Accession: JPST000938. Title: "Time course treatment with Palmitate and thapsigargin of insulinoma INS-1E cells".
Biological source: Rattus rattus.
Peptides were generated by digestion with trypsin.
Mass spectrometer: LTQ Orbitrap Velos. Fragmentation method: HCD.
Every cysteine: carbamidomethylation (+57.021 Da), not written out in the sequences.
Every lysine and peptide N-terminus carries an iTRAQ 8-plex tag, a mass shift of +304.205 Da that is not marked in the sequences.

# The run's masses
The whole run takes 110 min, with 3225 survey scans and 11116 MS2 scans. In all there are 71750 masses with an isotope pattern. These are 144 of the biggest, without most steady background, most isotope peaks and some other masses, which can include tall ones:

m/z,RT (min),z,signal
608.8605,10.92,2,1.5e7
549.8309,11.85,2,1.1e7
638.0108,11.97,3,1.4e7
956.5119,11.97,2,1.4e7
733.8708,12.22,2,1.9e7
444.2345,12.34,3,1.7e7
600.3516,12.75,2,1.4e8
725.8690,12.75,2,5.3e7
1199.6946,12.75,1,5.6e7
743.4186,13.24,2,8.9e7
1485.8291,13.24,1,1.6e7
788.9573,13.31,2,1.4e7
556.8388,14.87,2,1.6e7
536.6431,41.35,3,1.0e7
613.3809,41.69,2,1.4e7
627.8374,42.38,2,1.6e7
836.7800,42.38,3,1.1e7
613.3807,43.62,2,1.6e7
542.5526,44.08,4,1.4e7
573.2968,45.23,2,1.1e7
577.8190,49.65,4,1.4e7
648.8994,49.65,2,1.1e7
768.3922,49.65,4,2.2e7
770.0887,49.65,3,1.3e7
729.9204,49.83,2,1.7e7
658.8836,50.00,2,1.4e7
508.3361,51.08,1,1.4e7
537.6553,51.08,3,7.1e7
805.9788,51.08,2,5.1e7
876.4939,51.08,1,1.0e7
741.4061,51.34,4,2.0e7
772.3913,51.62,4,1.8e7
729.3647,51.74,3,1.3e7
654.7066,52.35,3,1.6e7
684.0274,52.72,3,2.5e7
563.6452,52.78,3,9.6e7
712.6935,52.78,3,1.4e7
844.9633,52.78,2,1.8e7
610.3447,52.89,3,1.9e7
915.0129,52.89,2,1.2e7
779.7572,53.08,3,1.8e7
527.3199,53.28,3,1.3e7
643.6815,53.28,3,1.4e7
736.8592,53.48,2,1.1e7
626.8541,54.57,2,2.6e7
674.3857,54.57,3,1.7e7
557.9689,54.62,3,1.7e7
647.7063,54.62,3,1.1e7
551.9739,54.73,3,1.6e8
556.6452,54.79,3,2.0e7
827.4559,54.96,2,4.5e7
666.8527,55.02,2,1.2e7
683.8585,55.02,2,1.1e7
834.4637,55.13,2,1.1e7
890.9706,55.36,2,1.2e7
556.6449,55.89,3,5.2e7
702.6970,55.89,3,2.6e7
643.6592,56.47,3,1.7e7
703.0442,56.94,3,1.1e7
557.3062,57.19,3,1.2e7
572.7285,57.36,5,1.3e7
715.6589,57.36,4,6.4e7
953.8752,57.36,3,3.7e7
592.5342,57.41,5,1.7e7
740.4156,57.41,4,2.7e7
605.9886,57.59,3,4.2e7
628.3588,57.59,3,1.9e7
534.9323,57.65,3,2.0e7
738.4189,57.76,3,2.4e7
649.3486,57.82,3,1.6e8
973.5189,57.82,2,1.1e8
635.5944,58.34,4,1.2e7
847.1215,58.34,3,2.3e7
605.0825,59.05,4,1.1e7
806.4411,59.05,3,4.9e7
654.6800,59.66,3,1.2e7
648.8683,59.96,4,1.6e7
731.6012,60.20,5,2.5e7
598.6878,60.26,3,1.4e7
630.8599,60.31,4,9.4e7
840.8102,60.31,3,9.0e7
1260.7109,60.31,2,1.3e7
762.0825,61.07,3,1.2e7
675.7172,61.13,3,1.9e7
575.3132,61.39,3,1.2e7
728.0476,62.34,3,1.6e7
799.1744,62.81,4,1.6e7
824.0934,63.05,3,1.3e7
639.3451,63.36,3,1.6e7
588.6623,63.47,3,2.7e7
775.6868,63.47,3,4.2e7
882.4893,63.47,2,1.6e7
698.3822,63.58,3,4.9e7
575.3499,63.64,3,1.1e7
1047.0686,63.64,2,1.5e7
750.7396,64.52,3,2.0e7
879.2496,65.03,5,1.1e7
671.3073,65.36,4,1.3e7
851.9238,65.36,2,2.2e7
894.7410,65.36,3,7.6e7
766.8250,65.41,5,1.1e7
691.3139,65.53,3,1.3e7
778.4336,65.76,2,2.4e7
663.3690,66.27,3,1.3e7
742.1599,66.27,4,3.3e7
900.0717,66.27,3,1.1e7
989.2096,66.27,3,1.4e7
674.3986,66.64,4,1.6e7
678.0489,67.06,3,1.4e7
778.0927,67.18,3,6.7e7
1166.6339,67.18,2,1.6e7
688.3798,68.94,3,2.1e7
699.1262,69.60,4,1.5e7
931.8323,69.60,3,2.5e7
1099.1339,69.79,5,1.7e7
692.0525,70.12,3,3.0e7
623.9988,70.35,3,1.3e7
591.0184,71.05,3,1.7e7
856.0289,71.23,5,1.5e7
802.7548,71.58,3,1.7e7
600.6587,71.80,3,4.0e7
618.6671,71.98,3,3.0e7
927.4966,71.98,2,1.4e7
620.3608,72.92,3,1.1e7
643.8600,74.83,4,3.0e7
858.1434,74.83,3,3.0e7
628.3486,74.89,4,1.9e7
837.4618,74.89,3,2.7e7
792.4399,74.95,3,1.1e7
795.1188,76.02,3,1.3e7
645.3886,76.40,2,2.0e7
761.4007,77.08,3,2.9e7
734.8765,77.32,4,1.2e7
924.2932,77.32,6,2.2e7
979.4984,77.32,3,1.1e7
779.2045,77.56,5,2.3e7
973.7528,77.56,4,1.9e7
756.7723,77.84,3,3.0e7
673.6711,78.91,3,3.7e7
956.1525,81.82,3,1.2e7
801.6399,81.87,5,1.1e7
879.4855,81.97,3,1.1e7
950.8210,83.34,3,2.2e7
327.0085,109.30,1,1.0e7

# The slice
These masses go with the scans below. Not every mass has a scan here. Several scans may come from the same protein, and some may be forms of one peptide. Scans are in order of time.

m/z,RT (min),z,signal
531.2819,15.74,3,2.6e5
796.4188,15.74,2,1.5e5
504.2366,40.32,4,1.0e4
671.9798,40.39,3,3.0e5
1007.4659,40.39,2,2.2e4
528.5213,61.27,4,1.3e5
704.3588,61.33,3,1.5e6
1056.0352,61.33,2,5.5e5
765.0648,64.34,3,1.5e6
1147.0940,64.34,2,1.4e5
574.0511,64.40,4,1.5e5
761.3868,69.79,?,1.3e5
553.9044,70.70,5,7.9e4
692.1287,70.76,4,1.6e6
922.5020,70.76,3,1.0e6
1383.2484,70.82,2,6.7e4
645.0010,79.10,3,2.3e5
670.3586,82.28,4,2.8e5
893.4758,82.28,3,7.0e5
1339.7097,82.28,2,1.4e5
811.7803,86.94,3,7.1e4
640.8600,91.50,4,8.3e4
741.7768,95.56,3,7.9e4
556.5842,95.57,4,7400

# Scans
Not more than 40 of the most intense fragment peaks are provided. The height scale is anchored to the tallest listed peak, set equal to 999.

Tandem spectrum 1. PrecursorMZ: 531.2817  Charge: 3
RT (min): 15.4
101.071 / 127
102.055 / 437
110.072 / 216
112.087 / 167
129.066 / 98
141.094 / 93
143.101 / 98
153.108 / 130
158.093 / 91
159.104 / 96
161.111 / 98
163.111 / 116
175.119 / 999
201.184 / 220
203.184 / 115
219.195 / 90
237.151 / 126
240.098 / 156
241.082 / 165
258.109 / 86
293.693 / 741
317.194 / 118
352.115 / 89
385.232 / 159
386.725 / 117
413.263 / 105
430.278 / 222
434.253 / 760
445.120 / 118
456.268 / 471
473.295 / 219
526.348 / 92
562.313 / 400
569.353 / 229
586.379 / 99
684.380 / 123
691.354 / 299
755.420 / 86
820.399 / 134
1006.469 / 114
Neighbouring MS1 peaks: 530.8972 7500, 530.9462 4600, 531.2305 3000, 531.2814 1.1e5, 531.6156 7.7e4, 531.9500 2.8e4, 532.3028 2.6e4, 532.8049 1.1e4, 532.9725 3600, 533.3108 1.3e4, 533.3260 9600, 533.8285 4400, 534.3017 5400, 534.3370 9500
Interpretation: EQEEADIAARR (prob. 99%)
From: Sorbin and SH3 domain containing 1 (Sorbs1, A0ABK0LDC1, Rattus norvegicus)
Fragment assignments: y1 175.12, y4 473.30, y4++ 237.15, y5 586.38, y5++ 293.69, y7++ 386.73, b1 434.25, b2 562.31, b3 691.35, b4 820.40, b6 1006.47, y1-NH3 158.09, y3-NH3 385.23, y4-NH3 456.27, y5-NH3 569.35, y6-NH3 684.38, y7-NH3 755.42, internal QE-H2O 240.10, internal QE 258.11, Imm-Q 101.07, Imm-E 102.06, Imm-R-NH3 112.09

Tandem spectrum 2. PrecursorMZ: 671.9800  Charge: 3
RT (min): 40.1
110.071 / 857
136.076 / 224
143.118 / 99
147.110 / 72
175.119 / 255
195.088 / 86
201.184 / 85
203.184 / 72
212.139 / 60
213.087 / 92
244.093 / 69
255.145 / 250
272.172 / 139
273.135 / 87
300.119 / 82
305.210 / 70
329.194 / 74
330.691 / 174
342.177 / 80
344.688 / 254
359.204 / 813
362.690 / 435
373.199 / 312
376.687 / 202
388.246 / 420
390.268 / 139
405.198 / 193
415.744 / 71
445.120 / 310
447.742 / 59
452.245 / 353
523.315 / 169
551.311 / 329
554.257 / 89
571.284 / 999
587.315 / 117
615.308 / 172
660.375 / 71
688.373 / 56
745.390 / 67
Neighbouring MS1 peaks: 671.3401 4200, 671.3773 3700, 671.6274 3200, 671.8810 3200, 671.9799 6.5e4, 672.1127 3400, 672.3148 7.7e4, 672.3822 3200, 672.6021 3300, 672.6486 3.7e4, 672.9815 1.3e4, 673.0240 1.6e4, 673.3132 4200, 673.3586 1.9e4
Interpretation: M(ox)YHGIQDYDPDSPR (prob. 99%)
From: Phytanoyl-CoA dioxygenase, peroxisomal (Phyh, P57093, Rattus norvegicus)
Fragment assignments: y1 175.12, y2 272.17, y3 359.20, y5 571.28, b1 452.25, b2 615.31, b3++ 376.69, b4++ 405.20, y2-NH3 255.15, y3-NH3 342.18, y5-NH3 554.26, b2-CH4SO 551.31, b3-CH4SO 688.37, b4-CH4SO 745.39, a2 587.32, internal HG 195.09, internal DP 213.09, internal QD 244.09, internal PDS 300.12, Imm-H 110.07, Imm-Y 136.08, intact tag 305.21

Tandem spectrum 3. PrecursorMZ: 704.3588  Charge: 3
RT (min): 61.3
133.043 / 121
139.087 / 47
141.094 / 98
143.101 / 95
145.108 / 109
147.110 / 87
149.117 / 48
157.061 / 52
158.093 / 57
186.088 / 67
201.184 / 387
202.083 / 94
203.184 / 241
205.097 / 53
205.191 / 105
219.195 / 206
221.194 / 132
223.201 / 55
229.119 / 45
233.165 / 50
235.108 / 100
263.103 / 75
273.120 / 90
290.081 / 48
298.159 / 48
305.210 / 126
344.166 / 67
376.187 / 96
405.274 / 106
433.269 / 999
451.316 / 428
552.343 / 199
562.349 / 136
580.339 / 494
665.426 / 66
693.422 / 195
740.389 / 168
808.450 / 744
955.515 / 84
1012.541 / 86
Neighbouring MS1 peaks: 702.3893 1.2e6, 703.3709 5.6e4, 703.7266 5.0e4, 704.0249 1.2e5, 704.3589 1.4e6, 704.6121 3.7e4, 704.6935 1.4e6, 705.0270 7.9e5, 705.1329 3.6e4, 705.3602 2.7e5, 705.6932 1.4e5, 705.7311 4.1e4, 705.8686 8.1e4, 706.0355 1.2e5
Interpretation: QFLDFGSSNACEK (prob. 99%)
From: [Pyruvate dehydrogenase (acetyl-transferring)] kinase isozyme 2, mitochondrial (Pdk2, Q64536, Rattus norvegicus)
Fragment assignments: y1 451.32, y3 740.39, b1 433.27, b2 580.34, b3 693.42, b4 808.45, b5 955.52, b6 1012.54, y2-H2O 562.35, a1 405.27, a2 552.34, a3 665.43, internal NA-CO 158.09, internal NA 186.09, internal SN 202.08, internal FG 205.10, internal LD 229.12, internal DF-CO 235.11, internal DF 263.10, internal SNA 273.12, internal CE 290.08, internal FLD 376.19, Imm-C(cam) 133.04, intact tag 305.21

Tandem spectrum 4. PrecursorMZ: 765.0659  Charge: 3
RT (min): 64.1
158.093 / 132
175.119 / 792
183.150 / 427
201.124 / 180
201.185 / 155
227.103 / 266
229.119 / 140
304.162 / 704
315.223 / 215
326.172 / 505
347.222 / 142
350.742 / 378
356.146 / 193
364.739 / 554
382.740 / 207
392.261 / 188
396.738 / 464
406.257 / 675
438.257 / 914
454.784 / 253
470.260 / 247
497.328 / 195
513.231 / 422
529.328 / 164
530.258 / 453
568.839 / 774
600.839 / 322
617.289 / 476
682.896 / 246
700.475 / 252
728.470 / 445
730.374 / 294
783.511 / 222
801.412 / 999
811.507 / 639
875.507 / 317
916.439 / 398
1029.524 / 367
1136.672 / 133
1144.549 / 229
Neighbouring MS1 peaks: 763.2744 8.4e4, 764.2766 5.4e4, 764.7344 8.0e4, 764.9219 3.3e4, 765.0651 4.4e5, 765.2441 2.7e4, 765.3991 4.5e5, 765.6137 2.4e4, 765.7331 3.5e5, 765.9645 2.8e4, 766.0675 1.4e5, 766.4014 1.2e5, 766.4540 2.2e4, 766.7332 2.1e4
Interpretation: RM(ox)LAM(ox)PLDLDALSPEER (prob. 99%)
From: Mitochondrial ribosomal protein L55 (Predicted), isoform CRA_a (Mrpl55, A6HEY4, Rattus norvegicus)
Fragment assignments: y1 175.12, y2 304.16, y4 530.26, y5 617.29, y6 730.37, y7 801.41, y8 916.44, y9 1029.52, y10 1144.55, b4++ 396.74, b5++ 470.26, y1-NH3 158.09, y4-NH3 513.23, b4-CH4SO 728.47, b5-CH4SO 875.51, internal PLD 326.17, internal PEE 356.15

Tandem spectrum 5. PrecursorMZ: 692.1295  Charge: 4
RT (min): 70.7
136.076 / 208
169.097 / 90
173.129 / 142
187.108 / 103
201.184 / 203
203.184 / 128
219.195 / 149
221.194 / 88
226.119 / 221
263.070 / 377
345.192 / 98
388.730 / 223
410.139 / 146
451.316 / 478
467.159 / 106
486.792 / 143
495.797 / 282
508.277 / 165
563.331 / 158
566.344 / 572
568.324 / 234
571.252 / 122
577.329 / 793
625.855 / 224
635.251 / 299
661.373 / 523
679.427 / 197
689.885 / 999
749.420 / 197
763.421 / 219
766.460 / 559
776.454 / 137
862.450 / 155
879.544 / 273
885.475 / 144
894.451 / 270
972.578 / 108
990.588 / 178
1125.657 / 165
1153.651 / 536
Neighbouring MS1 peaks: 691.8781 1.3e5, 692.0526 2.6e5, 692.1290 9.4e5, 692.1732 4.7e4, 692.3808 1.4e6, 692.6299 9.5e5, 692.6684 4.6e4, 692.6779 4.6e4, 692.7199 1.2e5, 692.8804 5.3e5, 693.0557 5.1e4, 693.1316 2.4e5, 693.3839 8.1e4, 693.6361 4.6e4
Interpretation: VRTDITYPAGFM(ox)DVISIDK (prob. 99%)
From: Small ribosomal subunit protein eS4 (Rps4x, P62703, Rattus norvegicus)
Fragment assignments: y1 451.32, y2 566.34, y3 679.43, y4 766.46, y5 879.54, b4 776.45, b4++ 388.73, b6 990.59, b6++ 495.80, b7 1153.65, b7++ 577.33, b8++ 625.86, b9++ 661.37, b10++ 689.89, b11++ 763.42, b13++ 894.45, b6-H2O 972.58, b6-H2O++ 486.79, b7-H2O++ 568.32, a7 1125.66, internal PA 169.10, internal PAG 226.12, internal M(ox)D 263.07, internal FM(ox)D 410.14, internal GFM(ox)D 467.16, internal PAGFM(ox)D 635.25, Imm-Y 136.08

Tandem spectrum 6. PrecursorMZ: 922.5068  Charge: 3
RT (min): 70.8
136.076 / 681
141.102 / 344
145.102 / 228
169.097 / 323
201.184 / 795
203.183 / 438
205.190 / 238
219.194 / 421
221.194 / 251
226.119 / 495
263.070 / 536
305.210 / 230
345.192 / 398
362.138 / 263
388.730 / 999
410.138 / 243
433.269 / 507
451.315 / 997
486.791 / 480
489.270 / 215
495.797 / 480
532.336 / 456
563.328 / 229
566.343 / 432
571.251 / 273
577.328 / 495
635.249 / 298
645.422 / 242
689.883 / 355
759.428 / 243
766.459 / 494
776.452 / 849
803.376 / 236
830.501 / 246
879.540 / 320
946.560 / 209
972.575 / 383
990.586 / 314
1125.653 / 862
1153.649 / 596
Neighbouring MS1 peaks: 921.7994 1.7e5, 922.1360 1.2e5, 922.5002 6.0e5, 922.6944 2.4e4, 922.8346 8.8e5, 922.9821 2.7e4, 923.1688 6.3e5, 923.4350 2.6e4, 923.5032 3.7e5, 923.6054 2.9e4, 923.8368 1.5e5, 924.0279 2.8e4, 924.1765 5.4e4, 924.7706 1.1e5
The same neutral mass as scan 5, in a different charge state and at about the same time. Shared peaks include scan 5's b6++, b7, b7++, b10++, y1, y2, y4 and y5.
Interpretation: VRTDITYPAGFM(ox)DVISIDK (prob. 90%)
From: Small ribosomal subunit protein eS4 (Rps4x, P62703, Rattus norvegicus)
Fragment assignments: y1 451.32, y2 566.34, y4 766.46, y5 879.54, b4 776.45, b4++ 388.73, b6 990.59, b6++ 495.80, b7 1153.65, b7++ 577.33, b10++ 689.88, b4-NH3 759.43, b6-H2O 972.58, b6-H2O++ 486.79, a7 1125.65, internal PA-CO 141.10, internal PA 169.10, internal PAG 226.12, internal M(ox)D 263.07, internal M(ox)DV 362.14, internal FM(ox)D 410.14, internal PAGFM(ox)D 635.25, Imm-Y 136.08, intact tag 305.21

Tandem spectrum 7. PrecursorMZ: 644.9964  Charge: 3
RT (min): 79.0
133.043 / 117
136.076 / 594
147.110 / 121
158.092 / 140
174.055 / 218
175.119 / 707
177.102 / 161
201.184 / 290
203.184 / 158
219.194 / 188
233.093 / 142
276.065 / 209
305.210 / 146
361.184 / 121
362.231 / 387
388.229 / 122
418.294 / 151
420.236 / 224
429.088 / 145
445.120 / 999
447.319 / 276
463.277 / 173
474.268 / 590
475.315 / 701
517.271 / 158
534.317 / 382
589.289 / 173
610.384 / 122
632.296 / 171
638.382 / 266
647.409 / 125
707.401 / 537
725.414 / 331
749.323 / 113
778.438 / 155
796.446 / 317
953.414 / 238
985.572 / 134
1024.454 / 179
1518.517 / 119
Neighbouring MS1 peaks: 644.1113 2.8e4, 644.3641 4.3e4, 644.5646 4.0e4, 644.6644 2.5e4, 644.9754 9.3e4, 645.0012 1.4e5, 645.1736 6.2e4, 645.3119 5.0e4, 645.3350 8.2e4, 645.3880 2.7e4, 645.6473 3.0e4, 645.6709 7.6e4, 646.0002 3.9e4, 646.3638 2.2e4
Interpretation: GLYSALAGFCDIGER (prob. 99%)
From: NAD(P)H pyrophosphatase NUDT13, mitochondrial (Nudt13, B2GV51, Rattus norvegicus)
Fragment assignments: y1 175.12, y3 361.18, y4 474.27, y5 589.29, y6 749.32, y8 953.41, y9 1024.45, b1 362.23, b2 475.32, b3 638.38, b4 725.41, b5 796.45, y1-NH3 158.09, b4-H2O 707.40, b5-H2O 778.44, a2 447.32, a3 610.38, internal CD 276.07, Imm-C(cam) 133.04, Imm-Y 136.08, intact tag 305.21

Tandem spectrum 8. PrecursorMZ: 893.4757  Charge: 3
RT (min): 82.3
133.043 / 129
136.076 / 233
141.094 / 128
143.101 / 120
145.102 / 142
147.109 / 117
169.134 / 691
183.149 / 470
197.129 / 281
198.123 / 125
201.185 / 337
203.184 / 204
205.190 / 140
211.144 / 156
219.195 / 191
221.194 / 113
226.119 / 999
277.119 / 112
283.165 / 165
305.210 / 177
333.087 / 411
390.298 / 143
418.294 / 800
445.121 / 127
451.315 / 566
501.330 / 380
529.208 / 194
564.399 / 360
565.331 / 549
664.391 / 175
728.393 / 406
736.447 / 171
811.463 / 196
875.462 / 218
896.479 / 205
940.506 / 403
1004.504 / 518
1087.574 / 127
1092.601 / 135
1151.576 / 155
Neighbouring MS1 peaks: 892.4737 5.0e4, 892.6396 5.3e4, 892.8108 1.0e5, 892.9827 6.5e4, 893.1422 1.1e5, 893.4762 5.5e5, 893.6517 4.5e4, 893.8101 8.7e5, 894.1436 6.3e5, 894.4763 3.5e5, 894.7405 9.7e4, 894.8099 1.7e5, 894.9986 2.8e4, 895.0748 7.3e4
Interpretation: LM(ox)YFEFPQPLPVCGDIK (prob. 99%)
From: Phosphatidylinositol 3,4,5-trisphosphate 3-phosphatase and dual-specificity protein phosphatase PTEN (Pten, O54857, Rattus norvegicus)
Fragment assignments: y1 451.32, y2 564.40, y4 736.45, y5 896.48, y7 1092.60, b1 418.29, b2 565.33, b3 728.39, b4 875.46, b5 1004.50, b6 1151.58, b2-CH4SO 501.33, b3-CH4SO 664.39, b4-CH4SO 811.46, b5-CH4SO 940.51, b6-CH4SO 1087.57, a1 390.30, internal CGD 333.09, internal PVCGD 529.21, Imm-C(cam) 133.04, Imm-Y 136.08, intact tag 305.21

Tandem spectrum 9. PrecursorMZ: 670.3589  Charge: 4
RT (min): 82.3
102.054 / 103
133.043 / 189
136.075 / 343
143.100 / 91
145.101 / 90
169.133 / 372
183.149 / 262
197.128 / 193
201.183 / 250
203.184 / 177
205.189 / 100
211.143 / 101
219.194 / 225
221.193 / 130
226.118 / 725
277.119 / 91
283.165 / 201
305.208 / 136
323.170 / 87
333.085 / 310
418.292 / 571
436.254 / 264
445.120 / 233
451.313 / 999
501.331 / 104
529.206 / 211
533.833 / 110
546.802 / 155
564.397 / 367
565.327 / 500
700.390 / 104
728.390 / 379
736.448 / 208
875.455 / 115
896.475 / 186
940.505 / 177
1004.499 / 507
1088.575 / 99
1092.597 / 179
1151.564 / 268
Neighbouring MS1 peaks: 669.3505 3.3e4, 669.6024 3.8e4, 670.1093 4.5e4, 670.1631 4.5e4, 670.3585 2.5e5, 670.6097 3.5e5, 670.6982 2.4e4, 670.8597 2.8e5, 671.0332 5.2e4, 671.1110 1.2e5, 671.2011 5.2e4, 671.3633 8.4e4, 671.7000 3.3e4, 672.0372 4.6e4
Same neutral mass as scan 8, at another charge and at about the same time. Recurring here: scan 8's b4, b5, b6, y1, y2, y4, y5 and y7.
Interpretation: LM(ox)YFEFPQPLPVCGDIK (prob. 99%)
From: Phosphatidylinositol 3,4,5-trisphosphate 3-phosphatase and dual-specificity protein phosphatase PTEN (Pten, O54857, Rattus norvegicus)
Fragment assignments: y1 451.31, y2 564.40, y4 736.45, y5 896.48, y7 1092.60, y7++ 546.80, b1 418.29, b2 565.33, b3 728.39, b4 875.46, b5 1004.50, b6 1151.56, b2-CH4SO 501.33, b5-CH4SO 940.51, a3 700.39, internal PV-CO 169.13, internal PL-CO 183.15, internal PV 197.13, internal PL 211.14, internal PQ 226.12, internal FE 277.12, internal PQP 323.17, internal CGD 333.09, internal PQPL 436.25, internal PVCGD 529.21, Imm-E 102.05, Imm-C(cam) 133.04, Imm-Y 136.08, intact tag 305.21

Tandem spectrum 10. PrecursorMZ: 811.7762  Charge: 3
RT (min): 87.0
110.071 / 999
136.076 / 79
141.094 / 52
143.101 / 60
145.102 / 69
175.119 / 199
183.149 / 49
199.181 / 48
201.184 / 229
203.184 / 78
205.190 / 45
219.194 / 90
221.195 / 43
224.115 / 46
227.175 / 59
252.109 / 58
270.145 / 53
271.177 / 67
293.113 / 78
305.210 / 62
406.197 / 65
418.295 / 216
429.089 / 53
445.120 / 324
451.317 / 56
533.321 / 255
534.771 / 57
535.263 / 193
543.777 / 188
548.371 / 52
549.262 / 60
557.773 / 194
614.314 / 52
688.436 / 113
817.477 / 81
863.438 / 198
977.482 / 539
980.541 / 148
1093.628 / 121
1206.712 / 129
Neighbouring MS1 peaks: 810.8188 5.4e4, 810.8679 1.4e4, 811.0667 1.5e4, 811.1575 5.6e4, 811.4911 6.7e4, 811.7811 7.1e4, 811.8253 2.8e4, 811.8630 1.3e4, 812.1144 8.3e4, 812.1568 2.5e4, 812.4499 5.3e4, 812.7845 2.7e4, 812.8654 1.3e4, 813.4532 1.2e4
Interpretation: LDTGGDNHLLLYELSSIIR (prob. 99%)
From: cAMP and cAMP-inhibited cGMP 3',5'-cyclic phosphodiesterase 10A (Pde10a, Q9QYJ6, Rattus norvegicus)
Fragment assignments: y1 175.12, y6 688.44, y7 817.48, y8 980.54, y9 1093.63, y10 1206.71, b1 418.30, b2 533.32, b6 863.44, b7 977.48, b8++ 557.77, b9++ 614.31, y2-NH3 271.18, b8-NH3++ 549.26, internal LL-CO 199.18, internal NH-CO 224.12, internal LL 227.18, internal NH 252.11, internal YE 293.11, internal LYE 406.20, Imm-H 110.07, Imm-Y 136.08, intact tag 305.21

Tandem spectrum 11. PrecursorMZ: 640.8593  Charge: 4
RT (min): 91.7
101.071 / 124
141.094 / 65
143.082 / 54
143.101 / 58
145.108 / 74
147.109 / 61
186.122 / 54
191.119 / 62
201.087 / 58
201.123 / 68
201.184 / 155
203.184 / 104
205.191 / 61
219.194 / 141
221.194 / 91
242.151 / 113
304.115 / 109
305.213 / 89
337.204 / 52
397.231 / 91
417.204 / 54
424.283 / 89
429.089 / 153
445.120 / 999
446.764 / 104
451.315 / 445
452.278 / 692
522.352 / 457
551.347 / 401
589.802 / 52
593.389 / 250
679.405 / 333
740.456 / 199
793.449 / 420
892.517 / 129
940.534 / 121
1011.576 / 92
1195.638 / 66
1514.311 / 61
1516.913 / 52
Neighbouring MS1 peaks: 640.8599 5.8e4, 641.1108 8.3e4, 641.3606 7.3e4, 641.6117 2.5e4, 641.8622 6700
Interpretation: FVQNVTSDLQLAAEFAAK (prob. 99%)
From: Forkhead box protein K1 (Foxk1, D3ZU55, Rattus norvegicus)
Fragment assignments: y1 451.32, y2 522.35, y3 593.39, y4 740.46, y6 940.53, y7 1011.58, b1 452.28, b2 551.35, b3 679.41, b4 793.45, b5 892.52, a1 424.28, internal AA 143.08, internal AE 201.09, internal VT 201.12, internal LQ 242.15, internal TSD 304.12, Imm-Q 101.07, intact tag 305.21

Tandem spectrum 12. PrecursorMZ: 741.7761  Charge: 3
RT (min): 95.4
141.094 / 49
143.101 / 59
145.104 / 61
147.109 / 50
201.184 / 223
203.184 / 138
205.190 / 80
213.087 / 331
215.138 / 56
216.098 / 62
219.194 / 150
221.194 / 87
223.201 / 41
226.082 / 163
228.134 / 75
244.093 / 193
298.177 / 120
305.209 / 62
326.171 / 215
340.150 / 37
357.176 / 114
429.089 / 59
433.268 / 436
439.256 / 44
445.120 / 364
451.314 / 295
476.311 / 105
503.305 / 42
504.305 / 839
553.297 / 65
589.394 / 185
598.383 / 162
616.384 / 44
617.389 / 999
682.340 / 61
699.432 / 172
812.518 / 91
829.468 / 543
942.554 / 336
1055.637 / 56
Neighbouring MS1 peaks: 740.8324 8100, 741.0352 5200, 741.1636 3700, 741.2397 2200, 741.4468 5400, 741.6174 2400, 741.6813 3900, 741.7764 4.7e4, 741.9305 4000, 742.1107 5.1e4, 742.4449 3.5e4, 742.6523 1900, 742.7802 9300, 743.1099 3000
Interpretation: QAIPDIINEILTFK (prob. 99%)
From: Mitogen-activated protein kinase kinase kinase 4 (Map3k4, A0A8I5ZUS1, Rattus norvegicus)
Fragment assignments: y1 451.31, y2 598.38, y3 699.43, y4 812.52, b1 433.27, b2 504.31, b3 617.39, b5 829.47, b6 942.55, b7 1055.64, a2 476.31, a3 589.39, internal PD 213.09, internal LT 215.14, internal NE-CO 216.10, internal NE-H2O 226.08, internal IN 228.13, internal NE 244.09, internal IPD 326.17, internal INE 357.18, internal IPDI 439.26, internal PDIIN 553.30, internal PDIINE 682.34, intact tag 305.21

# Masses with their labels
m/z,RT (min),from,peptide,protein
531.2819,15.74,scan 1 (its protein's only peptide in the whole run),EQEEADIAARR,Sorbs1 (rests on one peptide)
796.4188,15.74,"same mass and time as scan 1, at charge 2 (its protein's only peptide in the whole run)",EQEEADIAARR,Sorbs1 (rests on one peptide)
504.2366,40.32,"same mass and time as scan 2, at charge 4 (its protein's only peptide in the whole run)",M(ox)YHGIQDYDPDSPR,Phyh (rests on one peptide)
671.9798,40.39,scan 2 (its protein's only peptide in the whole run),M(ox)YHGIQDYDPDSPR,Phyh (rests on one peptide)
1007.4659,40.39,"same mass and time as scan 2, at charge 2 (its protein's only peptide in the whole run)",M(ox)YHGIQDYDPDSPR,Phyh (rests on one peptide)
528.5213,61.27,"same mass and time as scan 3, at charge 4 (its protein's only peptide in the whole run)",QFLDFGSSNACEK,Pdk2 (rests on one peptide)
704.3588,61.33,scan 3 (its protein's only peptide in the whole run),QFLDFGSSNACEK,Pdk2 (rests on one peptide)
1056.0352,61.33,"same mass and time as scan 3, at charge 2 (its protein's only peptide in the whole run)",QFLDFGSSNACEK,Pdk2 (rests on one peptide)
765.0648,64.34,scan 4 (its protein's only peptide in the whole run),RM(ox)LAM(ox)PLDLDALSPEER,Mrpl55 (rests on one peptide)
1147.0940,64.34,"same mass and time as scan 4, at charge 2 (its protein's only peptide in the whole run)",RM(ox)LAM(ox)PLDLDALSPEER,Mrpl55 (rests on one peptide)
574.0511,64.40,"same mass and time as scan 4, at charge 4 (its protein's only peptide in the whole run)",RM(ox)LAM(ox)PLDLDALSPEER,Mrpl55 (rests on one peptide)
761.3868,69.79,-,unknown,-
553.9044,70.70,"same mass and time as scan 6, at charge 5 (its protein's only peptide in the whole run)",VRTDITYPAGFM(ox)DVISIDK,Rps4x (rests on one peptide)
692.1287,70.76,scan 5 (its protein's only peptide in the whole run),VRTDITYPAGFM(ox)DVISIDK,Rps4x (rests on one peptide)
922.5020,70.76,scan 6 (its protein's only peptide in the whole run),VRTDITYPAGFM(ox)DVISIDK,Rps4x (rests on one peptide)
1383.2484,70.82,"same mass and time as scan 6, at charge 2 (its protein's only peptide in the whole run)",VRTDITYPAGFM(ox)DVISIDK,Rps4x (rests on one peptide)
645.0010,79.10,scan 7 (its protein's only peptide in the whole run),GLYSALAGFCDIGER,Nudt13 (rests on one peptide)
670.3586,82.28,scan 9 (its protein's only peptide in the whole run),LM(ox)YFEFPQPLPVCGDIK,Pten (rests on one peptide)
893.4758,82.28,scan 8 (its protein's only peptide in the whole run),LM(ox)YFEFPQPLPVCGDIK,Pten (rests on one peptide)
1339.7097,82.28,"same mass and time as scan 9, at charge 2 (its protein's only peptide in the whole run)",LM(ox)YFEFPQPLPVCGDIK,Pten (rests on one peptide)
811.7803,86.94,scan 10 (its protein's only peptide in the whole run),LDTGGDNHLLLYELSSIIR,Pde10a (rests on one peptide)
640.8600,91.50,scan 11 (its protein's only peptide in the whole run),FVQNVTSDLQLAAEFAAK,Foxk1 (rests on one peptide)
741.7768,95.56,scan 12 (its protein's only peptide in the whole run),QAIPDIINEILTFK,Map3k4 (rests on one peptide)
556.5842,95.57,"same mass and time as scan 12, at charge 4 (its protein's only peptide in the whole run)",QAIPDIINEILTFK,Map3k4 (rests on one peptide)